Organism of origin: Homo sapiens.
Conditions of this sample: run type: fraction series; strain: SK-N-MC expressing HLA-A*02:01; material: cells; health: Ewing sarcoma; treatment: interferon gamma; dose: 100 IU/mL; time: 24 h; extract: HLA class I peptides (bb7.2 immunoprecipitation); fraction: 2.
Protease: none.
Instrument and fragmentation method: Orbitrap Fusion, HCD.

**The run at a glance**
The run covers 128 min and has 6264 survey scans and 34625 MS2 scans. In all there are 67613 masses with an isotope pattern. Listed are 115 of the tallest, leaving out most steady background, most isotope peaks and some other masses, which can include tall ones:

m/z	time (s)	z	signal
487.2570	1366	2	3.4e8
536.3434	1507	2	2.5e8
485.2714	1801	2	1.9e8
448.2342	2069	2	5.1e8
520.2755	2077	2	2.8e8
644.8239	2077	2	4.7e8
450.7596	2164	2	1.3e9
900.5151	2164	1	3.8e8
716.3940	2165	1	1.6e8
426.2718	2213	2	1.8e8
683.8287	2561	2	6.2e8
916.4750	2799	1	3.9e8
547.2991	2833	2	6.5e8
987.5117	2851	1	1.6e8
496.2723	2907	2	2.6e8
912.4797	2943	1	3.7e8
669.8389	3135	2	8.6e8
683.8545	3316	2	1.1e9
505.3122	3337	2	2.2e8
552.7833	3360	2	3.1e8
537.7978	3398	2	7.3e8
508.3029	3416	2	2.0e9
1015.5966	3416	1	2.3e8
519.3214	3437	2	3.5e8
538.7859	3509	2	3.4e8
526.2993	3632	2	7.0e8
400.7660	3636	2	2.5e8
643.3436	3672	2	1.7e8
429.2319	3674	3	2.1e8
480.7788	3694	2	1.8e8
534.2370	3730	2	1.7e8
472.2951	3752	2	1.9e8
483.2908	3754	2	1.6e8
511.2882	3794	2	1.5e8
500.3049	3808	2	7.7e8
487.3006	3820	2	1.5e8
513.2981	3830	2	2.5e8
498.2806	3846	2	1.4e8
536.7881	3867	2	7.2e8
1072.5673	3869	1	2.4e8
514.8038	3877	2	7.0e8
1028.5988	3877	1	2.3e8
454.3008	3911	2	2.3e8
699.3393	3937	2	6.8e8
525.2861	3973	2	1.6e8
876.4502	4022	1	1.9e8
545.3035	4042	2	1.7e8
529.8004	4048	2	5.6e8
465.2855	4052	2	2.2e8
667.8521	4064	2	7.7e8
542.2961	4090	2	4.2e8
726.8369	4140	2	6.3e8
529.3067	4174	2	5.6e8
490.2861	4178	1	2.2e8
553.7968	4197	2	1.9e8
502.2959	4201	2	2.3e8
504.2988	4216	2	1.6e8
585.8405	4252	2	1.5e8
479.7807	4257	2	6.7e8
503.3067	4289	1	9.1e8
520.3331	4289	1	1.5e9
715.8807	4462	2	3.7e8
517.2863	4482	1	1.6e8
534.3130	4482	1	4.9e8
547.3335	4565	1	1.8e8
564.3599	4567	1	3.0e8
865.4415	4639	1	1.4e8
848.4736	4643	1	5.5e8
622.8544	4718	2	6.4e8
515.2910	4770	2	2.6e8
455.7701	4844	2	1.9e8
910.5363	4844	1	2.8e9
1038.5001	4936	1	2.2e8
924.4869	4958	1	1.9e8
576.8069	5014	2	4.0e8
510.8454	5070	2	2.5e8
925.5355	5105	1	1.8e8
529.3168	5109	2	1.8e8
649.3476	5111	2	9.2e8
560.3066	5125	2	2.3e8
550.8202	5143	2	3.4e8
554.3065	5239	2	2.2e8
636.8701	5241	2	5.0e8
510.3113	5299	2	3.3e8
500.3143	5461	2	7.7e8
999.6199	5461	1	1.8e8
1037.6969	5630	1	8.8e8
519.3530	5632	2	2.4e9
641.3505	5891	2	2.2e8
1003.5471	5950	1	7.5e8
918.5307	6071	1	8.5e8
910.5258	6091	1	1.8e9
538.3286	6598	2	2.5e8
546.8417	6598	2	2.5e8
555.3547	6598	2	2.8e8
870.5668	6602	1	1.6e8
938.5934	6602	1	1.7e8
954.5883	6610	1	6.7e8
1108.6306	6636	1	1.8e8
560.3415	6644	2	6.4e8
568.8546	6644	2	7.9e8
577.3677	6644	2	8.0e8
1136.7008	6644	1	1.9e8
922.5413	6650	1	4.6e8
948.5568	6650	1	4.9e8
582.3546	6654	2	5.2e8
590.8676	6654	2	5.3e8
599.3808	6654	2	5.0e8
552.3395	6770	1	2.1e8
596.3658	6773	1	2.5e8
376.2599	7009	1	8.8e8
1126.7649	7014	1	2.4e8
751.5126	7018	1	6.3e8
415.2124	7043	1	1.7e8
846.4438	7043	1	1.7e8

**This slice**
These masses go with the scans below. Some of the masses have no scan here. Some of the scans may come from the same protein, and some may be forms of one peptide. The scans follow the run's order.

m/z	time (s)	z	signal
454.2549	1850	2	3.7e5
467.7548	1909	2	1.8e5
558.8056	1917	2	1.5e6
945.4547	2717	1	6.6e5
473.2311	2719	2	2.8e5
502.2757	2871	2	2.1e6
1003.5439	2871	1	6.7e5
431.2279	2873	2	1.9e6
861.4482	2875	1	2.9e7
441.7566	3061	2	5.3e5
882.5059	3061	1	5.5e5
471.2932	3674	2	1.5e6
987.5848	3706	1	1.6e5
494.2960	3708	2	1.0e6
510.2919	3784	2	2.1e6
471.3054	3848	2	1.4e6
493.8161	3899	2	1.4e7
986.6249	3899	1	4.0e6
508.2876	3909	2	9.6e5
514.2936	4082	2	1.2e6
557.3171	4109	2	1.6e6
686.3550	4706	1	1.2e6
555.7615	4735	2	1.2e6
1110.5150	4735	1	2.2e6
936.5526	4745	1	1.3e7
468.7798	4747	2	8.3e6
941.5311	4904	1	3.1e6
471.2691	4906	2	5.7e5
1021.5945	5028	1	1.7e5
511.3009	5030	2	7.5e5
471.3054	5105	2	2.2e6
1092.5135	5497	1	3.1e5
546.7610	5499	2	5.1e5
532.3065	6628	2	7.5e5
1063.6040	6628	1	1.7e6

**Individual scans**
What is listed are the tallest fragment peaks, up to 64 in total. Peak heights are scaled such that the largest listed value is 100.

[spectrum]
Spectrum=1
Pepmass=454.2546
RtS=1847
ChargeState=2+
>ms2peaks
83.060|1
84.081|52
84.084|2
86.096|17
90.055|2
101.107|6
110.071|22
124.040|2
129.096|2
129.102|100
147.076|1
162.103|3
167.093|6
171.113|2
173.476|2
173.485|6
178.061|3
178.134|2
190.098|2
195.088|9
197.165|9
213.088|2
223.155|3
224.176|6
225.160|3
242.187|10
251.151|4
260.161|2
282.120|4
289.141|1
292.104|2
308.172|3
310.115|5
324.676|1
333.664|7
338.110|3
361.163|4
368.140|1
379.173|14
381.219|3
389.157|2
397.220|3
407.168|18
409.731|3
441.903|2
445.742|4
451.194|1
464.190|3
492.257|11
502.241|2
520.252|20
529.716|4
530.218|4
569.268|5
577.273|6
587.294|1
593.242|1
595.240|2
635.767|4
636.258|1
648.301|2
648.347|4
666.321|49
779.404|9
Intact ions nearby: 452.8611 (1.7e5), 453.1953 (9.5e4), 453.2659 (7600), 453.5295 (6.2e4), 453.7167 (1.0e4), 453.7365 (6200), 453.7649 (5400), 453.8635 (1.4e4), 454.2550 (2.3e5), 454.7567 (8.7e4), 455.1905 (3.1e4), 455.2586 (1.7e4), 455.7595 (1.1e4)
Ranking:
* KLPDGHLGA (99%)
What each peak is:
84.081  K-NH3 immonium
86.096  L/I immonium
90.055  y1
101.107  a1
110.071  H immonium
147.076  y2
224.176  b2-H2O
225.160  b2-NH3
242.187  b2
260.161  y3
308.172  int(GHL)
310.115  int(DGH)
324.676  b6++
333.664  y7++
381.219  b7++
397.220  y4
407.168  int(PDGH)
409.731  b8++
445.742  parent-NH3++
520.252  int(PDGHL)
569.268  y6
577.273  int(PDGHLG)
648.347  b6
666.321  y7
779.404  y8

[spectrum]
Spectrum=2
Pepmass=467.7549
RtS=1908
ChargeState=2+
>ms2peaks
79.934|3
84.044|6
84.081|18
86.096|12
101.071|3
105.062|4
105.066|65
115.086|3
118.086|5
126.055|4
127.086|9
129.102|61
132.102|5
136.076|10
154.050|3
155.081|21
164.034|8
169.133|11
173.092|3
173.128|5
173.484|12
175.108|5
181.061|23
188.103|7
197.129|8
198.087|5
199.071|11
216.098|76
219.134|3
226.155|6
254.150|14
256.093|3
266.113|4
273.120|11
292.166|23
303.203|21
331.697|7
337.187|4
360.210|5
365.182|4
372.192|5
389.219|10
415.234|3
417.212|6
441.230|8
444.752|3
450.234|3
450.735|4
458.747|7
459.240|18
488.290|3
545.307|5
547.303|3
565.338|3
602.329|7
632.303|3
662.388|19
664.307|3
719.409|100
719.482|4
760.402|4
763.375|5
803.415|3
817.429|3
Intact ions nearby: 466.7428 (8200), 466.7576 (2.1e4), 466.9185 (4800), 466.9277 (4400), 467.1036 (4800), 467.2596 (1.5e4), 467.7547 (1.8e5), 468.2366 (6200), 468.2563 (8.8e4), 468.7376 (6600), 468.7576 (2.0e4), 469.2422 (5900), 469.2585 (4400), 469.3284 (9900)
Ranking:
* SQGPVYKGV (99%)
What each peak is:
84.044  Q-NH3 immonium
84.081  K-NH3 immonium
101.071  Q immonium
118.086  y1
127.086  int(GP-CO)
136.076  Y immonium
155.081  int(GP)
169.133  int(PV-CO)
175.108  y2
188.103  a2
197.129  int(PV)
198.087  b2-H2O
199.071  b2-NH3
216.098  b2
254.150  int(GPV)
256.093  b3-NH3
273.120  b3
292.166  int(YK)
303.203  y3
331.697  y6++
360.210  y7++
372.192  b7-NH3++
417.212  int(GPVY)
458.747  parent-H2O++
459.240  parent-NH3++
488.290  int(PVYK)
545.307  int(PVYKG)
565.338  y5
632.303  b6
662.388  y6
719.409  y7
760.402  b7
817.429  b8

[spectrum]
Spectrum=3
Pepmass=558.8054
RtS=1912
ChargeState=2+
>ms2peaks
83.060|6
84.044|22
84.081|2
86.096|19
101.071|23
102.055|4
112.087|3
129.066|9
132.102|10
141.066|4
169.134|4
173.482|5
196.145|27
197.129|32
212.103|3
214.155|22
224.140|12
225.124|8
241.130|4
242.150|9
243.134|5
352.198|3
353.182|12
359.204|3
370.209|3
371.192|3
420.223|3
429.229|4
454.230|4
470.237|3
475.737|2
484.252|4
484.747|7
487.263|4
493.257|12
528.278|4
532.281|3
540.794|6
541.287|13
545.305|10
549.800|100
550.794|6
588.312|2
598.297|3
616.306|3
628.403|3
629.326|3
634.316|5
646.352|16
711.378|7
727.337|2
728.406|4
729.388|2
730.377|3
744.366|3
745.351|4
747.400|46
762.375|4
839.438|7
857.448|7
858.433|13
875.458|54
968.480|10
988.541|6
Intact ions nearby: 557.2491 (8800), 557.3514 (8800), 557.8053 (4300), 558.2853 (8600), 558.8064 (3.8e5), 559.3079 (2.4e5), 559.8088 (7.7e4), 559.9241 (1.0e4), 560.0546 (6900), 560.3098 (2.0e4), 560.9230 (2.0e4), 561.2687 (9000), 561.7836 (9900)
Ranking:
* QLQTTRQEL (99%)
What each peak is:
84.044  E-H2O immonium
86.096  L/I immonium
101.071  a1
102.055  E immonium
112.087  R-NH3 immonium
132.102  y1
214.155  a2
224.140  b2-H2O
225.124  b2-NH3
242.150  b2
243.134  y2-H2O
352.198  b3-H2O
353.182  b3-NH3
359.204  int(TTR)
370.209  b3
371.192  y3-H2O
420.223  b7-NH3++
429.229  y7-H2O++
454.230  b4-NH3
484.252  b8-H2O++
484.747  b8-NH3++
487.263  int(QTTR)
493.257  b8++
528.278  y4-NH3
545.305  y4
549.800  parent-H2O++
629.326  y5-NH3
646.352  y5
711.378  b6-NH3
728.406  b6
729.388  y6-H2O
730.377  y6-NH3
747.400  y6
839.438  b7-NH3
857.448  y7-H2O
858.433  y7-NH3
875.458  y7
968.480  b8-NH3
988.541  y8

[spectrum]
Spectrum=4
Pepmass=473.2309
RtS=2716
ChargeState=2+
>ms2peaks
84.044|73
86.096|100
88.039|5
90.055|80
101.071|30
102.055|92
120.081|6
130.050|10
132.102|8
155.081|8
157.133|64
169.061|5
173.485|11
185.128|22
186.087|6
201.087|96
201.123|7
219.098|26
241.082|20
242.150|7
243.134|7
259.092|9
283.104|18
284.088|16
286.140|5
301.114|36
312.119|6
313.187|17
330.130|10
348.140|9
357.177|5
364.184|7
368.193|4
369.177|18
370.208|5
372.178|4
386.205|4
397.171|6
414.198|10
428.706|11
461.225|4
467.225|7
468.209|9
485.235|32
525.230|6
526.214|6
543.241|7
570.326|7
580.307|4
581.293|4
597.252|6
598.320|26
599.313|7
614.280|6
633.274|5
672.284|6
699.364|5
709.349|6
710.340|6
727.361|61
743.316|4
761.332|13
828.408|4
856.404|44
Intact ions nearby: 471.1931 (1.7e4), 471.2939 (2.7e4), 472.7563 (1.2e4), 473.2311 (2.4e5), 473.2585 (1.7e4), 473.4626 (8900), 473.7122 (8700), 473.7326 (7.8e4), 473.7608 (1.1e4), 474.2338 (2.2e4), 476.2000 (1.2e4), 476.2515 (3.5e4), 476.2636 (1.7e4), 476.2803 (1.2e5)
Ranking:
* AIQGDIEEA (99%)
What each peak is:
84.044  E-H2O immonium
86.096  L/I immonium
88.039  D immonium
90.055  y1
101.071  Q immonium
102.055  E immonium
157.133  a2
185.128  b2
186.087  int(QG)
201.087  y2-H2O
219.098  y2
241.082  int(EE-H2O)
242.150  int(IQ)
243.134  int(IE)
259.092  int(EE)
286.140  int(GDI)
301.114  int(QGD)
313.187  b3
330.130  y3-H2O
348.140  y3
370.208  b4
372.178  int(IEE)
414.198  int(IQGD)
461.225  y4
467.225  b5-H2O
468.209  b5-NH3
485.235  b5
570.326  a6
580.307  b6-H2O
581.293  b6-NH3
598.320  b6
633.274  y6
699.364  a7
709.349  b7-H2O
710.340  b7-NH3
727.361  b7
743.316  y7-H2O
761.332  y7
828.408  a8
856.404  b8

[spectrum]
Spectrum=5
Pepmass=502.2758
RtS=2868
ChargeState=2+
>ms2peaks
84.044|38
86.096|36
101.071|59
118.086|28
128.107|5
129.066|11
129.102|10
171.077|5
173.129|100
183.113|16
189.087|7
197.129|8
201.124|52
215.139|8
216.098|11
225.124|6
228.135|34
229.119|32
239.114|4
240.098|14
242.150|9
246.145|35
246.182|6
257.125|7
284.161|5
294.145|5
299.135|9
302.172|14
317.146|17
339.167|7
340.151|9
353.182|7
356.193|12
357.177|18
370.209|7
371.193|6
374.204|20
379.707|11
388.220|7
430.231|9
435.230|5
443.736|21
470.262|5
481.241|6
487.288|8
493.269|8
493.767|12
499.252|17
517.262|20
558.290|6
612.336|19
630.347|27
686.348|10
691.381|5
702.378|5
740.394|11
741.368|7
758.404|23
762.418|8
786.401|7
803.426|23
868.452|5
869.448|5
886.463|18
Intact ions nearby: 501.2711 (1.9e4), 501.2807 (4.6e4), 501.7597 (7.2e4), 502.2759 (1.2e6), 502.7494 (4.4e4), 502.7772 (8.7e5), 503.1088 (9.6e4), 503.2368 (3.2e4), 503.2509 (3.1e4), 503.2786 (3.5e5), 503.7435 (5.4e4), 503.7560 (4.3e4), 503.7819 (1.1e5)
Ranking:
* TVTSQIQQV (99%)
What each peak is:
84.044  Q-NH3 immonium
86.096  L/I immonium
101.071  Q immonium
118.086  y1
171.077  int(TS-H2O)
173.129  a2
183.113  b2-H2O
189.087  int(TS)
201.124  b2
216.098  int(SQ)
228.135  y2-H2O
229.119  y2-NH3
242.150  int(QI)
246.145  y2
257.125  int(QQ)
284.161  b3-H2O
299.135  int(TSQ-H2O)
302.172  b3
317.146  int(TSQ)
356.193  y3-H2O
357.177  y3-NH3
370.209  int(QIQ)
371.193  b4-H2O
374.204  y3
430.231  int(TSQI)
470.262  y4-NH3
487.288  y4
493.269  parent-H2O++
493.767  parent-NH3++
499.252  b5-H2O
517.262  b5
612.336  b6-H2O
630.347  b6
702.378  y6
740.394  b7-H2O
758.404  b7
786.401  y7-NH3
803.426  y7
868.452  b8-H2O
869.448  b8-H2O isotope
886.463  b8

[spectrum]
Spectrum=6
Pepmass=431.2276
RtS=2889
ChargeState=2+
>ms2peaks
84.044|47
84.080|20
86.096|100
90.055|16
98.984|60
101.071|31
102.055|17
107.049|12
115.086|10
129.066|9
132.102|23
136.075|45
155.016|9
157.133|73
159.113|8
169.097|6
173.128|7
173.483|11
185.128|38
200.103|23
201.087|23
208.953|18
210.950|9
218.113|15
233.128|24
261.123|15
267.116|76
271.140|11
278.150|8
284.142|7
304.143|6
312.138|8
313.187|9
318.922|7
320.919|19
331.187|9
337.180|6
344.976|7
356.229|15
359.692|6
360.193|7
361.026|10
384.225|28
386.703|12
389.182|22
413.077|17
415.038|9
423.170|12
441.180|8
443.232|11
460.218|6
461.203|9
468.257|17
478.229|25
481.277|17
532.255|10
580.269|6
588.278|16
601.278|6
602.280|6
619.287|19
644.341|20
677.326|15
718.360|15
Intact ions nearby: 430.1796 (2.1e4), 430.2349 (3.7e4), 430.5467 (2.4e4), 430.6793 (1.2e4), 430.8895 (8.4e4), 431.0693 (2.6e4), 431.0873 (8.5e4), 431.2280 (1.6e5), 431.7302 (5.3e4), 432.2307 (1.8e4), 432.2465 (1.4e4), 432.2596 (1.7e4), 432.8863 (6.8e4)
Ranking:
* ALAGAPYQA (99%)
What each peak is:
84.044  Q-NH3 immonium
86.096  L/I immonium
90.055  y1
101.071  Q immonium
136.075  Y immonium
157.133  a2
185.128  b2
200.103  y2-H2O
201.087  y2-NH3
218.113  y2
313.187  b4
356.229  a5
384.225  b5
389.182  int(PYQ)
460.218  y4-H2O
461.203  y4-NH3
478.229  y4
481.277  b6
644.341  b7
677.326  y7

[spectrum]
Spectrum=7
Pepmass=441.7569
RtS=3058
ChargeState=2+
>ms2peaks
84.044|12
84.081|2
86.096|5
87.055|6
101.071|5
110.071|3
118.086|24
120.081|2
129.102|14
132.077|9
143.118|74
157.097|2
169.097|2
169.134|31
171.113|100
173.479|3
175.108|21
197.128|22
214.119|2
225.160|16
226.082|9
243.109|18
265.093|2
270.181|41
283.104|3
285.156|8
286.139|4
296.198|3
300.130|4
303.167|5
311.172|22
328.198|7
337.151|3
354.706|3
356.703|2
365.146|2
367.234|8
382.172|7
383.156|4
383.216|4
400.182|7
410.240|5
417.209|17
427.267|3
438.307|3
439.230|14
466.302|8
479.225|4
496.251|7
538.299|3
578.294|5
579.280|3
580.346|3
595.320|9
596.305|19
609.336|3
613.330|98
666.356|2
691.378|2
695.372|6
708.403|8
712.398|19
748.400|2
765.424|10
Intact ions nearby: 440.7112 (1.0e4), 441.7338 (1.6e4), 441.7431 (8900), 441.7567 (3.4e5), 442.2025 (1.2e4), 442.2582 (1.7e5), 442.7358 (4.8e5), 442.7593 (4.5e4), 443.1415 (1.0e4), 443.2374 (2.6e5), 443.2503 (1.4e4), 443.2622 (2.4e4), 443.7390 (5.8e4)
Ranking:
* AVVPVNQGV (99%)
What each peak is:
84.044  Q-NH3 immonium
87.055  N immonium
101.071  Q immonium
118.086  y1
143.118  a2
157.097  y2-H2O
169.134  int(VP-CO)
171.113  b2
175.108  y2
197.128  int(VP)
214.119  int(VN)
243.109  int(NQ)
270.181  b3
285.156  y3-H2O
286.139  y3-NH3
296.198  int(VVP)
300.130  int(NQG)
303.167  y3
311.172  int(PVN)
367.234  b4
400.182  y4-NH3
410.240  int(VPVN)
417.209  y4
438.307  a5
439.230  int(PVNQ)
466.302  b5
496.251  int(PVNQG)
580.346  b6
596.305  y6-NH3
613.330  y6
691.378  b7-NH3
695.372  y7-NH3
708.403  b7
712.398  y7
748.400  b8-NH3
765.424  b8

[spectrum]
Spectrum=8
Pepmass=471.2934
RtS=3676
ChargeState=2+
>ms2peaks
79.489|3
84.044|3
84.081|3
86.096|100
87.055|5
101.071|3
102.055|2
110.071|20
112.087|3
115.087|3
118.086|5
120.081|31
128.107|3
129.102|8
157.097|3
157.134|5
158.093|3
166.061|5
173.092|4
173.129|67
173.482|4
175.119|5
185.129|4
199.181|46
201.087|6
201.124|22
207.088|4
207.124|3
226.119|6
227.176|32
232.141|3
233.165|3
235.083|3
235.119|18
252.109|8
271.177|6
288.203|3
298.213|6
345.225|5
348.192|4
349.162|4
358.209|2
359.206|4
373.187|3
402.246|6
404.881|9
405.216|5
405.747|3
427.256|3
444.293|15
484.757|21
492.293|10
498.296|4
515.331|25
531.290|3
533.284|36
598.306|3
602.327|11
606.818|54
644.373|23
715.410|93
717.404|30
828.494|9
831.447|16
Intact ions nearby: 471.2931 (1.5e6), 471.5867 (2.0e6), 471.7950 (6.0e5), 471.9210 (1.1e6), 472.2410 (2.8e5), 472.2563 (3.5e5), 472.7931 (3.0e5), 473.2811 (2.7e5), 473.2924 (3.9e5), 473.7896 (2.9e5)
Ranking:
* LLAEAGVRL (99%)
What each peak is:
84.044  E-H2O immonium
86.096  L/I immonium
102.055  E immonium
112.087  R-NH3 immonium
129.102  int(GV-CO)
157.097  int(GV)
157.134  int(LA-CO)
173.092  int(AE-CO)
185.129  int(LA)
199.181  a2
201.087  int(AE)
227.176  b2
271.177  y2-NH3
288.203  y2
298.213  b3
358.209  y7++
405.747  b8++
427.256  b4
444.293  y4
498.296  b5
515.331  y5
644.373  y6
715.410  y7
828.494  y8
Likely also present: SLFPHNPQFIGR, 3+, precursor 471.59. Ions: y1 175.119, b2 201.124, y2 232.141, y3 345.225, b3 348.192, y4 492.293, y6 717.404, y7 831.447

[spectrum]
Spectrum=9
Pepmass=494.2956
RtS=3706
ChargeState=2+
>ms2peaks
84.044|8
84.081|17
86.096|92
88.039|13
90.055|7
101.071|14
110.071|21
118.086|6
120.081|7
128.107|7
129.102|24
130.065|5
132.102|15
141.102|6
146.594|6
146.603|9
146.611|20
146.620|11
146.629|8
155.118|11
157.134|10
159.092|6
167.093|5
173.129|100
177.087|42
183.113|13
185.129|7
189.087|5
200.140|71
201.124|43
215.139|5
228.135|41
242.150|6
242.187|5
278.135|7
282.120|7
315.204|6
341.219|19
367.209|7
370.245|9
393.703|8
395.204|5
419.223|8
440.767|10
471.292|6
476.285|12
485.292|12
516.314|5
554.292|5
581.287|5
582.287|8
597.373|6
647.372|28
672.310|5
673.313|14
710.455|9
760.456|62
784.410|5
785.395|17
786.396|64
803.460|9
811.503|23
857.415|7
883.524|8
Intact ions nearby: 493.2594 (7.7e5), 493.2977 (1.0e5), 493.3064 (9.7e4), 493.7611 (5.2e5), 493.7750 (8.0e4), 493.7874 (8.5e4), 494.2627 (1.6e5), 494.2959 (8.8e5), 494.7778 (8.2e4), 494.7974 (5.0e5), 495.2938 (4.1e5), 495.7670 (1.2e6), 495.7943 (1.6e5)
Ranking:
* NLIKQLTSA (99%)
What each peak is:
84.044  Q-NH3 immonium
84.081  K-NH3 immonium
86.096  L/I immonium
90.055  y1
101.071  Q immonium
177.087  y2
189.087  int(TS)
200.140  a2
215.139  int(LT)
228.135  b2
242.150  int(QL)
242.187  int(IK)
278.135  y3
341.219  b3
370.245  int(IKQ)
440.767  b8-H2O++
471.292  int(KQLT)
485.292  parent-H2O++
597.373  b5
647.372  y6
710.455  b6
760.456  y7
811.503  b7

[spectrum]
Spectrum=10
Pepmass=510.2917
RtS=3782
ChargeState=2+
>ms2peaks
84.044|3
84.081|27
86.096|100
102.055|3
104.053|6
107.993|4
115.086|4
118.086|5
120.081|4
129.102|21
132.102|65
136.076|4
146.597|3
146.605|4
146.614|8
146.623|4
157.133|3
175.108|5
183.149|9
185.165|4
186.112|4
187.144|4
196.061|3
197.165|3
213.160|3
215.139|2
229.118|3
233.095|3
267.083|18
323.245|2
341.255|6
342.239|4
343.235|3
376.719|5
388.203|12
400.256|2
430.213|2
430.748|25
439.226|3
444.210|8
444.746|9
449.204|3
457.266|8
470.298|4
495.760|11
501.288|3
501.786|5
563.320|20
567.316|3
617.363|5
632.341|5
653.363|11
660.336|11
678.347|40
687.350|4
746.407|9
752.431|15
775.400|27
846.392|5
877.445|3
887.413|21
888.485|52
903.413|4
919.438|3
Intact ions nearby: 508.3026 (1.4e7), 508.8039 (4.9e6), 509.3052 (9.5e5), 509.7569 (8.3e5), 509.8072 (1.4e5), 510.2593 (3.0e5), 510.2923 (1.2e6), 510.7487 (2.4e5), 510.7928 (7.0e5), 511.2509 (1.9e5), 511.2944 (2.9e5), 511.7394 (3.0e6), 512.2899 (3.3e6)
Ranking:
* KTIGYDPII (99%)
What each peak is:
84.081  K-NH3 immonium
86.096  L/I immonium
132.102  y1
136.076  Y immonium
187.144  int(TI-CO)
215.139  int(TI)
342.239  y3
343.235  b3
388.203  b7++
400.256  b4
444.746  b8++
449.204  int(IGYD)
457.266  y4
501.288  parent-H2O++
563.320  b5
660.336  b6-H2O
678.347  b6
775.400  b7
888.485  b8

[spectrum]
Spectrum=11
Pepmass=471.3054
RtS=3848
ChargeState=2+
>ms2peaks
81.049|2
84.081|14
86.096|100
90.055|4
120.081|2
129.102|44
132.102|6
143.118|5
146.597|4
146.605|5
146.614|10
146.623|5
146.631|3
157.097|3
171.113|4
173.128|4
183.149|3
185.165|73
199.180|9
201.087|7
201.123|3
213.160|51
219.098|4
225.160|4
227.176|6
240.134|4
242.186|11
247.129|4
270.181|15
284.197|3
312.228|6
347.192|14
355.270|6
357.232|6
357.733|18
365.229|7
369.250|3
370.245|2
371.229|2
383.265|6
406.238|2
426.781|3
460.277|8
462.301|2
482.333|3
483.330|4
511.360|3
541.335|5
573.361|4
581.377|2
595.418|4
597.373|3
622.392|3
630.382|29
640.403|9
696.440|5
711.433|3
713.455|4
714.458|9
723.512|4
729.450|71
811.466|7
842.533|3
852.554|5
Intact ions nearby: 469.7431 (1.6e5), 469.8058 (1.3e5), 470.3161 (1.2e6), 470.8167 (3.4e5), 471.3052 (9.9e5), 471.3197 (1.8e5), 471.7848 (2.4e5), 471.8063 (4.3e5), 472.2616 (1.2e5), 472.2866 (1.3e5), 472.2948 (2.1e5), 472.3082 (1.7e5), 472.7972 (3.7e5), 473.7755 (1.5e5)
Ranking:
* VIVGLLKEA (99%)
What each peak is:
84.081  K-NH3 immonium
86.096  L/I immonium
90.055  y1
129.102  int(VG-CO)
143.118  int(GL-CO)
157.097  int(VG)
171.113  int(GL)
185.165  a2
199.180  int(LL-CO)
201.087  y2-H2O
213.160  b2
219.098  y2
227.176  int(LL)
242.186  int(LK)
270.181  int(IVG)
284.197  int(GLL)
312.228  b3
347.192  y3
355.270  int(LLK)
365.229  y7++
369.250  b4
371.229  int(LKE)
383.265  int(IVGL)
426.781  b8++
460.277  y4
462.301  parent-H2O++
482.333  b5
573.361  y5
595.418  b6
630.382  y6
711.433  y7-H2O
723.512  b7
729.450  y7
842.533  y8
852.554  b8

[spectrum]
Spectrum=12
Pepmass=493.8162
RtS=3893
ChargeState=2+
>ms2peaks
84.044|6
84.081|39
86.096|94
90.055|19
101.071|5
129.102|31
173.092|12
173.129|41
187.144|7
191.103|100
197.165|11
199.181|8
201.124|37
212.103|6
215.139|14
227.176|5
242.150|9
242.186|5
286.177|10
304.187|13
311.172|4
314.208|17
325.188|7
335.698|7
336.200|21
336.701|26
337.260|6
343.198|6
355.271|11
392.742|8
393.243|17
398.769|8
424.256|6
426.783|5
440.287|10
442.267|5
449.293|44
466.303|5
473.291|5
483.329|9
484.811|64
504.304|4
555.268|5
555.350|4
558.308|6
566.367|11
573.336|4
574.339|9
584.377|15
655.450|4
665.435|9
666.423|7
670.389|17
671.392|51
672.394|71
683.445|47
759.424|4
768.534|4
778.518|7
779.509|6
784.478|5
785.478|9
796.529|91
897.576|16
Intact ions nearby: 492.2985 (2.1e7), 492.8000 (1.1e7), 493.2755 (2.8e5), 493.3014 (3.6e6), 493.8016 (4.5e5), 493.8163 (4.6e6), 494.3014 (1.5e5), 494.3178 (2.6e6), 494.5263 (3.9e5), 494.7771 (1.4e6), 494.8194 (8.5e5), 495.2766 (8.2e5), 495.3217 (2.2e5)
Ranking:
* KLLQTVLTA (99%)
What each peak is:
84.044  Q-NH3 immonium
84.081  K-NH3 immonium
86.096  L/I immonium
90.055  y1
101.071  Q immonium
173.092  y2-H2O
173.129  int(TV-CO)
187.144  int(LT-CO)
191.103  y2
199.181  int(LL-CO)
201.124  int(TV)
215.139  int(LT)
227.176  int(LL)
242.150  int(LQ)
242.186  b2
286.177  y3-H2O
304.187  y3
314.208  int(TVL)
325.188  int(LQT-H2O)
337.260  b3-H2O
343.198  int(LQT)
355.271  b3
398.769  b7++
440.287  b8-H2O++
442.267  int(LQTV)
449.293  b8++
466.303  b4-NH3
483.329  b4
484.811  parent-H2O++
504.304  y5
566.367  b5-H2O
584.377  b5
655.450  a6
665.435  b6-H2O
666.423  b6-NH3
683.445  b6
768.534  a7
778.518  b7-H2O
779.509  b7-NH3
796.529  b7
897.576  b8

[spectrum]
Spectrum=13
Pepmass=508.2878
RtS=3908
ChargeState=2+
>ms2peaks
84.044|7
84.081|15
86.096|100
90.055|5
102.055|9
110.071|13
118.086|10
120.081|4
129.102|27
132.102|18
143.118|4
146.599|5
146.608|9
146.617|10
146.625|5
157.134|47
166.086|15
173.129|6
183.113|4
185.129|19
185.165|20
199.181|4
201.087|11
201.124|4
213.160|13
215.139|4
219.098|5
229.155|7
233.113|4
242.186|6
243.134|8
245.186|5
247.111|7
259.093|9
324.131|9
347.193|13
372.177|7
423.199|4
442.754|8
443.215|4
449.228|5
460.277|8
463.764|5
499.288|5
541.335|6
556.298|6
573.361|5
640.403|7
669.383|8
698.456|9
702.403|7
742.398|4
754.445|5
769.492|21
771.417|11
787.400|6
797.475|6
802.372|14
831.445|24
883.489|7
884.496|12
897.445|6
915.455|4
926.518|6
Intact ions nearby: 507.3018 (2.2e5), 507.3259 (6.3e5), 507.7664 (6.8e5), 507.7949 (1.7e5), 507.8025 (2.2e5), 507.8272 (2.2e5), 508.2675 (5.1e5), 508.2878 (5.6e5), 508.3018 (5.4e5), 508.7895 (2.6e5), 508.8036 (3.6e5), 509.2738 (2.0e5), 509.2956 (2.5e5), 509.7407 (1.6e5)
Ranking:
* AIEELLKEA (99%)
What each peak is:
84.044  E-H2O immonium
84.081  K-NH3 immonium
86.096  L/I immonium
90.055  y1
102.055  E immonium
157.134  a2
185.129  b2
201.087  y2-H2O
215.139  int(IE-CO)
219.098  y2
242.186  int(LK)
243.134  int(IE)
259.093  int(EE)
347.193  y3
372.177  int(IEE)
443.215  b4
460.277  y4
463.764  b8++
556.298  b5
573.361  y5
669.383  b6
702.403  y6
797.475  b7
831.445  y7
926.518  b8

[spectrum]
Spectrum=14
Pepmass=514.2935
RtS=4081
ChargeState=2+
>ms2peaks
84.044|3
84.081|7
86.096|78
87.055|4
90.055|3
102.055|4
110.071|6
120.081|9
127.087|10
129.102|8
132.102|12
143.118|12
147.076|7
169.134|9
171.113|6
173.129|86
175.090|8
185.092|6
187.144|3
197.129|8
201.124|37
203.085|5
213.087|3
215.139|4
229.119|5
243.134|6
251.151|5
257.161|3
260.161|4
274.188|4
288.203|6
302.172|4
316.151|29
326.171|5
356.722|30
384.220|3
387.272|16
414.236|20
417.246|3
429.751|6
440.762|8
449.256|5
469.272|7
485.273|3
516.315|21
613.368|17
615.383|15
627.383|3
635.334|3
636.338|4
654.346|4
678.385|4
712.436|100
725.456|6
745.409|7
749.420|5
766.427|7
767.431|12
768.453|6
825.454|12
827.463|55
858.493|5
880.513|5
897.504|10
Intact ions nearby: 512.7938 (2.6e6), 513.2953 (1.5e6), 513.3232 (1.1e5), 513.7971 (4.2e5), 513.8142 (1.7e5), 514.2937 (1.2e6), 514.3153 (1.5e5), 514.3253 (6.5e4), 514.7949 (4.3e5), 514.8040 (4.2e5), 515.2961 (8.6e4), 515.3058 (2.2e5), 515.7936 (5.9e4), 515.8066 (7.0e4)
Ranking:
* SLDPVELRV (99%)
What each peak is:
84.044  E-H2O immonium
86.096  L/I immonium
102.055  E immonium
169.134  int(PV-CO)
173.129  a2
185.092  int(DP-CO)
197.129  int(PV)
201.124  b2
213.087  int(DP)
215.139  int(EL-CO)
229.119  int(LD)
243.134  int(EL)
257.161  y2-NH3
274.188  y2
316.151  b3
326.171  int(LDP)
356.722  y6++
387.272  y3
414.236  y7++
516.315  y4
615.383  y5
712.436  y6
827.463  y7

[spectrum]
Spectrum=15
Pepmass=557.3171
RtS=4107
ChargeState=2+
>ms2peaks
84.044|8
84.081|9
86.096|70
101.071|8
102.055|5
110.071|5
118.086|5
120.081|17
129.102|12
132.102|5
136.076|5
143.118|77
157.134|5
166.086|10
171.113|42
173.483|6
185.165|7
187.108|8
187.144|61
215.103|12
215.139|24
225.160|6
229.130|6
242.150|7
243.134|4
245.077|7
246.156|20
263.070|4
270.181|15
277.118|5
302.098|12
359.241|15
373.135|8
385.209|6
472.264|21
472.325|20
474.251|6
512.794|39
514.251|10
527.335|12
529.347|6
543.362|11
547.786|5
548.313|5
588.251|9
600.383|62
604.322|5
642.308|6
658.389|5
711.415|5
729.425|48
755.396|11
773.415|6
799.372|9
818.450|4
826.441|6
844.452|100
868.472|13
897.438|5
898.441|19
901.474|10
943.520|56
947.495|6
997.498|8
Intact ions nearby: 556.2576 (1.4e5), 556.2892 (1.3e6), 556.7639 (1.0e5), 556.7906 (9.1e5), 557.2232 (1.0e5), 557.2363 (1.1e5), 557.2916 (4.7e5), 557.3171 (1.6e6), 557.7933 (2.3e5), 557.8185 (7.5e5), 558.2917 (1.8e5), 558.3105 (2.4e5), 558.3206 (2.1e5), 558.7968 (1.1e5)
Ranking:
* GIVDEGALLRA (99%)
What each peak is:
84.044  E-H2O immonium
86.096  L/I immonium
102.055  E immonium
143.118  a2
171.113  b2
187.108  int(VD-CO)
215.103  int(VD)
229.130  y2-NH3
242.150  int(GAL)
245.077  int(DE)
246.156  y2
270.181  b3
302.098  int(DEG)
359.241  y3
373.135  int(DEGA)
385.209  b4
472.264  y9++
472.325  y4
512.794  b10++
514.251  b5
543.362  y5
548.313  parent-H2O++
600.383  y6
642.308  b7
711.415  y7-H2O
729.425  y7
755.396  b8
826.441  y8-H2O
844.452  y8
868.472  b9
943.520  y9

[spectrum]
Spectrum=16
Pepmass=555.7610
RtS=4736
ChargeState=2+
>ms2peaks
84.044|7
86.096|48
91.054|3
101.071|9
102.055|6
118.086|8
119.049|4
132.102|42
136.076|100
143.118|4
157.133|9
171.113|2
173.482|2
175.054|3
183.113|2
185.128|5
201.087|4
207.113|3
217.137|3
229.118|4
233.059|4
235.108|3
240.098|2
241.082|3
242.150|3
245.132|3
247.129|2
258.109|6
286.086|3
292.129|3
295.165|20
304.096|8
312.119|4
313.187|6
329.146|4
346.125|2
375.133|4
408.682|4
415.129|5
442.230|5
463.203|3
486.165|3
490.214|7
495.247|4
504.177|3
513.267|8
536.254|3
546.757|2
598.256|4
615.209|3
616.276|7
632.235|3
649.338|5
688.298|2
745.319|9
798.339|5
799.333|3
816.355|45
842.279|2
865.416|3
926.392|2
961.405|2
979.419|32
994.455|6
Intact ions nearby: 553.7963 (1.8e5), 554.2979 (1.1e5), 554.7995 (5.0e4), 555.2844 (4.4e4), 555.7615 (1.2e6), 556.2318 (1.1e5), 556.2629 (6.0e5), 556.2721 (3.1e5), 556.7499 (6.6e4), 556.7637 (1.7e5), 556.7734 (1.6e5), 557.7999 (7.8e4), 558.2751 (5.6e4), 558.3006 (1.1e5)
Ranking:
* ALQEACEAYL (99%)
What each peak is:
84.044  E-H2O immonium
86.096  L/I immonium
101.071  Q immonium
102.055  E immonium
132.102  y1
136.076  Y immonium
157.133  a2
175.054  int(AC)
185.128  b2
201.087  int(EA)
207.113  int(AY-CO)
233.059  int(CE)
235.108  int(AY)
240.098  int(QE-H2O)
242.150  int(LQ)
258.109  int(QE)
286.086  int(EAC-H2O)
295.165  y2
304.096  int(EAC)
313.187  b3
329.146  int(QEA)
375.133  int(ACEA)
442.230  b4
495.247  y4
513.267  b5
546.757  parent-H2O++
598.256  y5
616.276  b6
745.319  b7
798.339  y7
799.333  b8-NH3
816.355  b8
926.392  y8
961.405  b9-H2O
979.419  b9
Likely also present: MLYQISEEV, 2+, precursor 556.27. Ions: y1 118.086, b2 245.132, y2 247.129, y4 463.203, b4 536.254, b5 649.338, b7 865.416, b8 994.455

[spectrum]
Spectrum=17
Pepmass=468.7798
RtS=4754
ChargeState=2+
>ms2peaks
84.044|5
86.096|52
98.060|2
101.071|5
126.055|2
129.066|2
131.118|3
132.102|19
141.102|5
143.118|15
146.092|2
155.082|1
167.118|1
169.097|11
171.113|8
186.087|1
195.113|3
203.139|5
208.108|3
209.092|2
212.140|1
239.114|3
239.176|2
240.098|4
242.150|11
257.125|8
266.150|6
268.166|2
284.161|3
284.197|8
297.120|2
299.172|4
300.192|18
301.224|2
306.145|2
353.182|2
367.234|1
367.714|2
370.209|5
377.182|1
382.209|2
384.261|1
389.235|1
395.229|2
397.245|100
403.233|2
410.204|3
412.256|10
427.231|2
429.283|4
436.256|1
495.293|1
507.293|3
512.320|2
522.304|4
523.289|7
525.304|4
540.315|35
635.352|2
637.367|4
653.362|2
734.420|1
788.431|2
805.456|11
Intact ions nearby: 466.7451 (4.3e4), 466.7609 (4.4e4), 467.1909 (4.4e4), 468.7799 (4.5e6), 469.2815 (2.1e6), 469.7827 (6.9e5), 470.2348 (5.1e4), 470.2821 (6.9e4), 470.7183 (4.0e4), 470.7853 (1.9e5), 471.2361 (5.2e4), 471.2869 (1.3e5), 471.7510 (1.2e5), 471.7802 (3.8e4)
Ranking:
* GLLQQPPAL (99%)
What each peak is:
84.044  Q-NH3 immonium
86.096  L/I immonium
101.071  Q immonium
132.102  y1
141.102  int(PA-CO)
143.118  a2
167.118  int(PP-CO)
169.097  int(PA)
171.113  b2
195.113  int(PP)
203.139  y2
242.150  int(LQ)
257.125  int(QQ)
266.150  int(PPA)
284.197  b3
300.192  y3
370.209  int(LQQ)
384.261  a4
395.229  b4-NH3
397.245  y4
412.256  b4
512.320  a5
522.304  b5-H2O
523.289  b5-NH3
525.304  y5
540.315  b5
637.367  b6
653.362  y6
734.420  b7
788.431  b8-NH3
805.456  b8

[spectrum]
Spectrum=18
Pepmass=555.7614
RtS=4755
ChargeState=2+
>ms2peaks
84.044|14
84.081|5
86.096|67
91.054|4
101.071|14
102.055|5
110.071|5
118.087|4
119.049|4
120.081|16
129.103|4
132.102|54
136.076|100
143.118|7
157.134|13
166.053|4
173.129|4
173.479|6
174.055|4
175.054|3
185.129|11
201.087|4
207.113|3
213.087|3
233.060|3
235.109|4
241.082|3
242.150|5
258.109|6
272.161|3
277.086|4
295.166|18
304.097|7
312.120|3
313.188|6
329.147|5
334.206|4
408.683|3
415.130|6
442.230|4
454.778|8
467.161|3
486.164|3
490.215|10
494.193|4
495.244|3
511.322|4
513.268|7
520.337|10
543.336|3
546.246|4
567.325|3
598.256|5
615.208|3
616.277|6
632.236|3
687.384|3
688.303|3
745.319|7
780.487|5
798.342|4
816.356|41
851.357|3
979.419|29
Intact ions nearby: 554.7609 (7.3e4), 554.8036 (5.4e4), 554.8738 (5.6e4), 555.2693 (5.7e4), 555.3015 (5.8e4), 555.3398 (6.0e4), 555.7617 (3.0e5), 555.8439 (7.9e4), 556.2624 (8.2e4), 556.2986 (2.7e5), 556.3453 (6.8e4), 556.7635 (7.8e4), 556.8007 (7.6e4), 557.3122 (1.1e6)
The same precursor as scan 16 and at about the same time. The peaks in common include scan 16's b7, b8, b9, y1, y2, y4, y5 and y7.
Ranking:
* ALQEACEAYL (99%)
What each peak is:
84.044  E-H2O immonium
86.096  L/I immonium
101.071  Q immonium
102.055  E immonium
132.102  y1
136.076  Y immonium
157.134  a2
175.054  int(AC)
185.129  b2
201.087  int(EA)
207.113  int(AY-CO)
233.060  int(CE)
235.109  int(AY)
242.150  int(LQ)
258.109  int(QE)
295.166  y2
304.097  int(EAC)
313.188  b3
329.147  int(QEA)
442.230  b4
467.161  int(CEAY)
495.244  y4
513.268  b5
598.256  y5
616.277  b6
745.319  b7
798.342  y7
816.356  b8
979.419  b9

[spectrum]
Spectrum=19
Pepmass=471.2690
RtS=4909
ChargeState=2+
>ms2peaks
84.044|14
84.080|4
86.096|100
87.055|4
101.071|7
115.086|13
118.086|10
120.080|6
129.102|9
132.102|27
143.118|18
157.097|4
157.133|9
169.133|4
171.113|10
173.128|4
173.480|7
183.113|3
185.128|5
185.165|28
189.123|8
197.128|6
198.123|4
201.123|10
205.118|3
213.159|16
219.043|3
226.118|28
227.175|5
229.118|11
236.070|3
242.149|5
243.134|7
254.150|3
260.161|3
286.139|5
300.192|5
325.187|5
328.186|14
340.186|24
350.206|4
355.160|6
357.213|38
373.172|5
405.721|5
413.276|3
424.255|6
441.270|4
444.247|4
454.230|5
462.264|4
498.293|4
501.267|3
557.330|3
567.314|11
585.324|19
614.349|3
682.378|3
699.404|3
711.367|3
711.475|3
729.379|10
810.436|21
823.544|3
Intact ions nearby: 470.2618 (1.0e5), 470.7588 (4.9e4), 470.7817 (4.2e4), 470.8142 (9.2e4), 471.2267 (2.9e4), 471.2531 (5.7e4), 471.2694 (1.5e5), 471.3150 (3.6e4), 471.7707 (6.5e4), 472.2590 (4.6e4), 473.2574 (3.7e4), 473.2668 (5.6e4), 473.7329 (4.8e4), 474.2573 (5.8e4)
Ranking:
* VLDLGSPQL (99%)
What each peak is:
84.044  Q-NH3 immonium
86.096  L/I immonium
101.071  Q immonium
132.102  y1
143.118  int(LG-CO)
171.113  int(LG)
185.165  a2
198.123  int(PQ-CO)
201.123  int(LD-CO)
213.159  b2
226.118  int(PQ)
229.118  int(LD)
242.149  y2-H2O
243.134  y2-NH3
260.161  y2
286.139  int(DLG)
300.192  a3
328.186  b3
340.186  y3-NH3
357.213  y3
373.172  int(DLGS)
413.276  a4
441.270  b4
444.247  y4
462.264  parent-H2O++
498.293  b5
501.267  y5
557.330  a6
567.314  b6-H2O
585.324  b6
614.349  y6
682.378  b7
711.367  y7-H2O
729.379  y7
810.436  b8

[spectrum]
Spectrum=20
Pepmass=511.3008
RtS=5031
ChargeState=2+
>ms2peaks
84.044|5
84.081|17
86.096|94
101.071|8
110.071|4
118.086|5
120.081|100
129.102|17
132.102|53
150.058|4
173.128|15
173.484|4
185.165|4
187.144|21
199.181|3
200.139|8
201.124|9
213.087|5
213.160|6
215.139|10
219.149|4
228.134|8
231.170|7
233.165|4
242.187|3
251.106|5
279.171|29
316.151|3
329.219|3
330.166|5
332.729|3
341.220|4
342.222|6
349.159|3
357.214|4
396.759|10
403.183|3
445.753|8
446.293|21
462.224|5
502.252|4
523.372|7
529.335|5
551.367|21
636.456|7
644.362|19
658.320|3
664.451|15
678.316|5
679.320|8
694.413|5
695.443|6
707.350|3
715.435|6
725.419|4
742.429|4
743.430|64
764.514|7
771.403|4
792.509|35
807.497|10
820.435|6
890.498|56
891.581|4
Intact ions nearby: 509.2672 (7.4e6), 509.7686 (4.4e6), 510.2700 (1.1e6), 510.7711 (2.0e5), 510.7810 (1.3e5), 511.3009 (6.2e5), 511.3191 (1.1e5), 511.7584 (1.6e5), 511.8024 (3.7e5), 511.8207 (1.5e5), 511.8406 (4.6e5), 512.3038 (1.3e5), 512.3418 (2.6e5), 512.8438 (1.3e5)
Ranking:
* KLSSLDVFI (99%)
What each peak is:
84.081  K-NH3 immonium
86.096  L/I immonium
120.081  F immonium
132.102  y1
173.128  int(LS-CO)
201.124  int(LS)
242.187  b2
279.171  y2
316.151  int(SLD)
329.219  b3
403.183  int(SSLD)
445.753  b8++
529.335  b5
644.362  b6
715.435  a7
725.419  b7-H2O
743.430  b7
890.498  b8
Likely also present: RLAPLIQVI, 2+, precursor 511.84. Ions: y2 231.170, b5 551.367, b6 664.451, b7 792.509, b8 891.581

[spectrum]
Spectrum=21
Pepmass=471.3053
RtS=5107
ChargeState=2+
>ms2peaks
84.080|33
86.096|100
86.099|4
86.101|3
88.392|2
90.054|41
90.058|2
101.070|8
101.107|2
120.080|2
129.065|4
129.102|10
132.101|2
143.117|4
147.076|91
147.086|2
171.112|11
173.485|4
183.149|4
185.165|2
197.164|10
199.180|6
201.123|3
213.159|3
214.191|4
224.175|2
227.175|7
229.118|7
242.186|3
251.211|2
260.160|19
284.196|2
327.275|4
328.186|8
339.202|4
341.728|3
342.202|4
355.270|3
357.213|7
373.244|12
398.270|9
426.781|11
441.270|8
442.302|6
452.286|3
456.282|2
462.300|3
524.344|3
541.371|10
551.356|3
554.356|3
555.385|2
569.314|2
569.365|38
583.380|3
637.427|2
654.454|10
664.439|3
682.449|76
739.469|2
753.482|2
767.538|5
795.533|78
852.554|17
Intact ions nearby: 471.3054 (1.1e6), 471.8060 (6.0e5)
Ranking:
* KLDLVLLGA (95%)
What each peak is:
84.080  K-NH3 immonium
86.096  L/I immonium
90.054  y1
101.107  a1
129.065  y2-H2O
143.117  int(LG-CO)
147.076  y2
171.112  int(LG)
185.165  int(LV-CO)
199.180  int(LL-CO)
201.123  int(LD-CO)
213.159  int(LV)
214.191  a2
224.175  b2-H2O
227.175  int(LL)
229.118  int(LD)
242.186  b2
260.160  y3
284.196  int(LLG)
328.186  int(DLV)
339.202  b3-H2O
341.728  b6++
342.202  int(LDL)
357.213  b3
373.244  y4
398.270  b7++
426.781  b8++
441.270  int(LDLV)
452.286  b4-H2O
462.300  parent-H2O++
541.371  a5
551.356  b5-H2O
569.365  b5
654.454  a6
664.439  b6-H2O
682.449  b6
767.538  a7
795.533  b7
852.554  b8

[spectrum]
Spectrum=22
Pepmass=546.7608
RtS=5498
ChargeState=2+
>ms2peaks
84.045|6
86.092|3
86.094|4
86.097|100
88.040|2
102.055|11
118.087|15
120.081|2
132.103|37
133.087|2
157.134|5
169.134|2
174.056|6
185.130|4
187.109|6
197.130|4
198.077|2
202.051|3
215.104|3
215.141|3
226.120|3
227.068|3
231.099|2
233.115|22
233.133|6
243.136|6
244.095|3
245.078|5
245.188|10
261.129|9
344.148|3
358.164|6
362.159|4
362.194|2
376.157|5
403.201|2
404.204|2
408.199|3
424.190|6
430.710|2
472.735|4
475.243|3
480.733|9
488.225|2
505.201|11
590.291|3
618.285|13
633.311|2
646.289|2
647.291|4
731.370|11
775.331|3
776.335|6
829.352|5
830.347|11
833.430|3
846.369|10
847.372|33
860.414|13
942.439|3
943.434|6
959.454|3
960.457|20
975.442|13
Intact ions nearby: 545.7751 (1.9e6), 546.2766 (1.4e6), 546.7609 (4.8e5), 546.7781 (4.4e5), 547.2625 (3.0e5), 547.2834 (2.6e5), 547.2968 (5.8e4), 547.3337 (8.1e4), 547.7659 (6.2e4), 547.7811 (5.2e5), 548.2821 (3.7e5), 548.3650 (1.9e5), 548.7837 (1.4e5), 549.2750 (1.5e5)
Ranking:
* M[+15.9949]LDEILEDV (99%)
What each peak is:
84.045  E-H2O immonium
86.097  L/I immonium
88.040  D immonium
102.055  E immonium
118.087  y1
197.130  b2-CH4SO
215.104  y2-H2O
215.141  int(EI-CO)
227.068  int(DE-H2O)
233.115  y2
233.133  a2
243.136  int(EI)
245.078  int(DE)
261.129  b2
344.148  y3-H2O
358.164  int(LDE)
362.159  y3
376.157  b3
475.243  y4
505.201  b4
590.291  a5
618.285  b5
731.370  b6
860.414  b7
975.442  b8

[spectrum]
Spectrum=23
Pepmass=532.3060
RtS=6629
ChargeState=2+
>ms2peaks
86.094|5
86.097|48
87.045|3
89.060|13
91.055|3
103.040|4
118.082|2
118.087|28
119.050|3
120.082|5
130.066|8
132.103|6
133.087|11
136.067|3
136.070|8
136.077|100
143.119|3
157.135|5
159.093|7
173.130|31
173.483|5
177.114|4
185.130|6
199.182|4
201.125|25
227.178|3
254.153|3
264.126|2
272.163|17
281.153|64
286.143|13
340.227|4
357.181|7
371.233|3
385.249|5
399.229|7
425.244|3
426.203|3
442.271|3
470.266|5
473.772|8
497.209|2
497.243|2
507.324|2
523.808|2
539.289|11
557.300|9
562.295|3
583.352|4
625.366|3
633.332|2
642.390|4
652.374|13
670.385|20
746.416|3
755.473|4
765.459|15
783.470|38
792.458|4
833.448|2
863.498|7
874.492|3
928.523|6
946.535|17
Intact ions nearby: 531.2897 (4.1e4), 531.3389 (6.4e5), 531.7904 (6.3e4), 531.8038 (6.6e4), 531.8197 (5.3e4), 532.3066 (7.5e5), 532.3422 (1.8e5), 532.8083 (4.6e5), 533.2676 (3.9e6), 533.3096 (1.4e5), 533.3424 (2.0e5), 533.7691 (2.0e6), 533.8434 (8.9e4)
Ranking:
* SLALGDLIYV (99%)
What each peak is:
86.097  L/I immonium
118.087  y1
136.077  Y immonium
157.135  int(LA-CO)
173.130  a2
185.130  int(LA)
199.182  int(LI-CO)
201.125  b2
227.178  int(LI)
254.153  b3-H2O
272.163  b3
281.153  y2
286.143  int(LGD)
357.181  int(ALGD)
385.249  b4
399.229  int(LGDL)
442.271  b5
507.324  y4
539.289  b6-H2O
557.300  b6
642.390  a7
652.374  b7-H2O
670.385  b7
755.473  a8
765.459  b8-H2O
783.470  b8
792.458  y7
863.498  y8
928.523  b9-H2O
946.535  b9

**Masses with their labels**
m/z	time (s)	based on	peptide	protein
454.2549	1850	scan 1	KLPDGHLGA	ADNP2
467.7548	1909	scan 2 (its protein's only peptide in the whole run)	SQGPVYKGV	CARHSP1 (rests on one peptide)
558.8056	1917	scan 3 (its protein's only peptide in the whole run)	QLQTTRQEL	PRPF19 (rests on one peptide)
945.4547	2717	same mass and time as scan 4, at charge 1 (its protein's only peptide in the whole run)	AIQGDIEEA	RFK (rests on one peptide)
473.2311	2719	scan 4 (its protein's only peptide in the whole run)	AIQGDIEEA	RFK (rests on one peptide)
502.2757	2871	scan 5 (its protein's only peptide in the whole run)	TVTSQIQQV	SREBF1 (rests on one peptide)
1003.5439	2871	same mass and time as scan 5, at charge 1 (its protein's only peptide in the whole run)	TVTSQIQQV	SREBF1 (rests on one peptide)
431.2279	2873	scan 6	ALAGAPYQA	PHGDH
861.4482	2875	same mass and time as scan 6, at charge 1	ALAGAPYQA	PHGDH
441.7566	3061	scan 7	AVVPVNQGV	ADNP2
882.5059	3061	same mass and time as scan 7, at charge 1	AVVPVNQGV	ADNP2
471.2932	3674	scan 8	LLAEAGVRL	PHGDH
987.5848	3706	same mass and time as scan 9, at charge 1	NLIKQLTSA	PIGO
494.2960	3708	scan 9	NLIKQLTSA	PIGO
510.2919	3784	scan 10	KTIGYDPII	PHGDH
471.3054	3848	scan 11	VIVGLLKEA	PHGDH
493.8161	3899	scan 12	KLLQTVLTA	SLC25A17
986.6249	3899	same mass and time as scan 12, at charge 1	KLLQTVLTA	SLC25A17
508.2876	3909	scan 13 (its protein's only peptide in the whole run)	AIEELLKEA	POLR1D (rests on one peptide)
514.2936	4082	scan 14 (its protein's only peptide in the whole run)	SLDPVELRV	CNNM1 (rests on one peptide)
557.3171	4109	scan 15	GIVDEGALLRA	PHGDH
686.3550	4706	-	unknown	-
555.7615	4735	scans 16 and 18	ALQEACEAYL	H3C1
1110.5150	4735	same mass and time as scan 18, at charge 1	ALQEACEAYL	H3C1
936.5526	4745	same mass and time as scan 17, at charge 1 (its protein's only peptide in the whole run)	GLLQQPPAL	E2F3 (rests on one peptide)
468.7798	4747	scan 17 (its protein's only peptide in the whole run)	GLLQQPPAL	E2F3 (rests on one peptide)
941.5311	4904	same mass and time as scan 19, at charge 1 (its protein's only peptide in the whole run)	VLDLGSPQL	DNPEP (rests on one peptide)
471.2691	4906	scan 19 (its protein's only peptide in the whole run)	VLDLGSPQL	DNPEP (rests on one peptide)
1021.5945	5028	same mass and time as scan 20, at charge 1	KLSSLDVFI	SLC25A17
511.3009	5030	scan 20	KLSSLDVFI	SLC25A17
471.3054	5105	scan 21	KLDLVLLGA	PIGO
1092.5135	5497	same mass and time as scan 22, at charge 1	M[+15.9949]LDEILEDV	TMCO3
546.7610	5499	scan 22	M[+15.9949]LDEILEDV	TMCO3
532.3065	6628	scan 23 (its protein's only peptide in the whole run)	SLALGDLIYV	EDNRA (rests on one peptide)
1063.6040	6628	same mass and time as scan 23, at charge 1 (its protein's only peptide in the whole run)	SLALGDLIYV	EDNRA (rests on one peptide)

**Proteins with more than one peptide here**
- Scans 1 and 7: 2 peptides of Activity-dependent neuroprotector homeobox protein 2 (ADNP2, Q6IQ32). These scans cover residues 530-538 and 979-987 of its 1131 residues.
- Scans 6, 8, 10, 11 and 15: 5 peptides of D-3-phosphoglycerate dehydrogenase (PHGDH, O43175). These scans cover residues 170-178, 238-248, 374-382, 426-434 and 484-492 of its 533 residues.
- Scans 9 and 21: 2 peptides of GPI ethanolamine phosphate transferase 3, catalytic subunit (PIGO, Q8TEQ8). These scans cover residues 162-170 and 507-515 of its 1089 residues.
- Scans 12 and 20: 2 peptides of Peroxisomal membrane protein PMP34 (SLC25A17, O43808). These scans cover residues 199-207 and 273-281 of its 307 residues.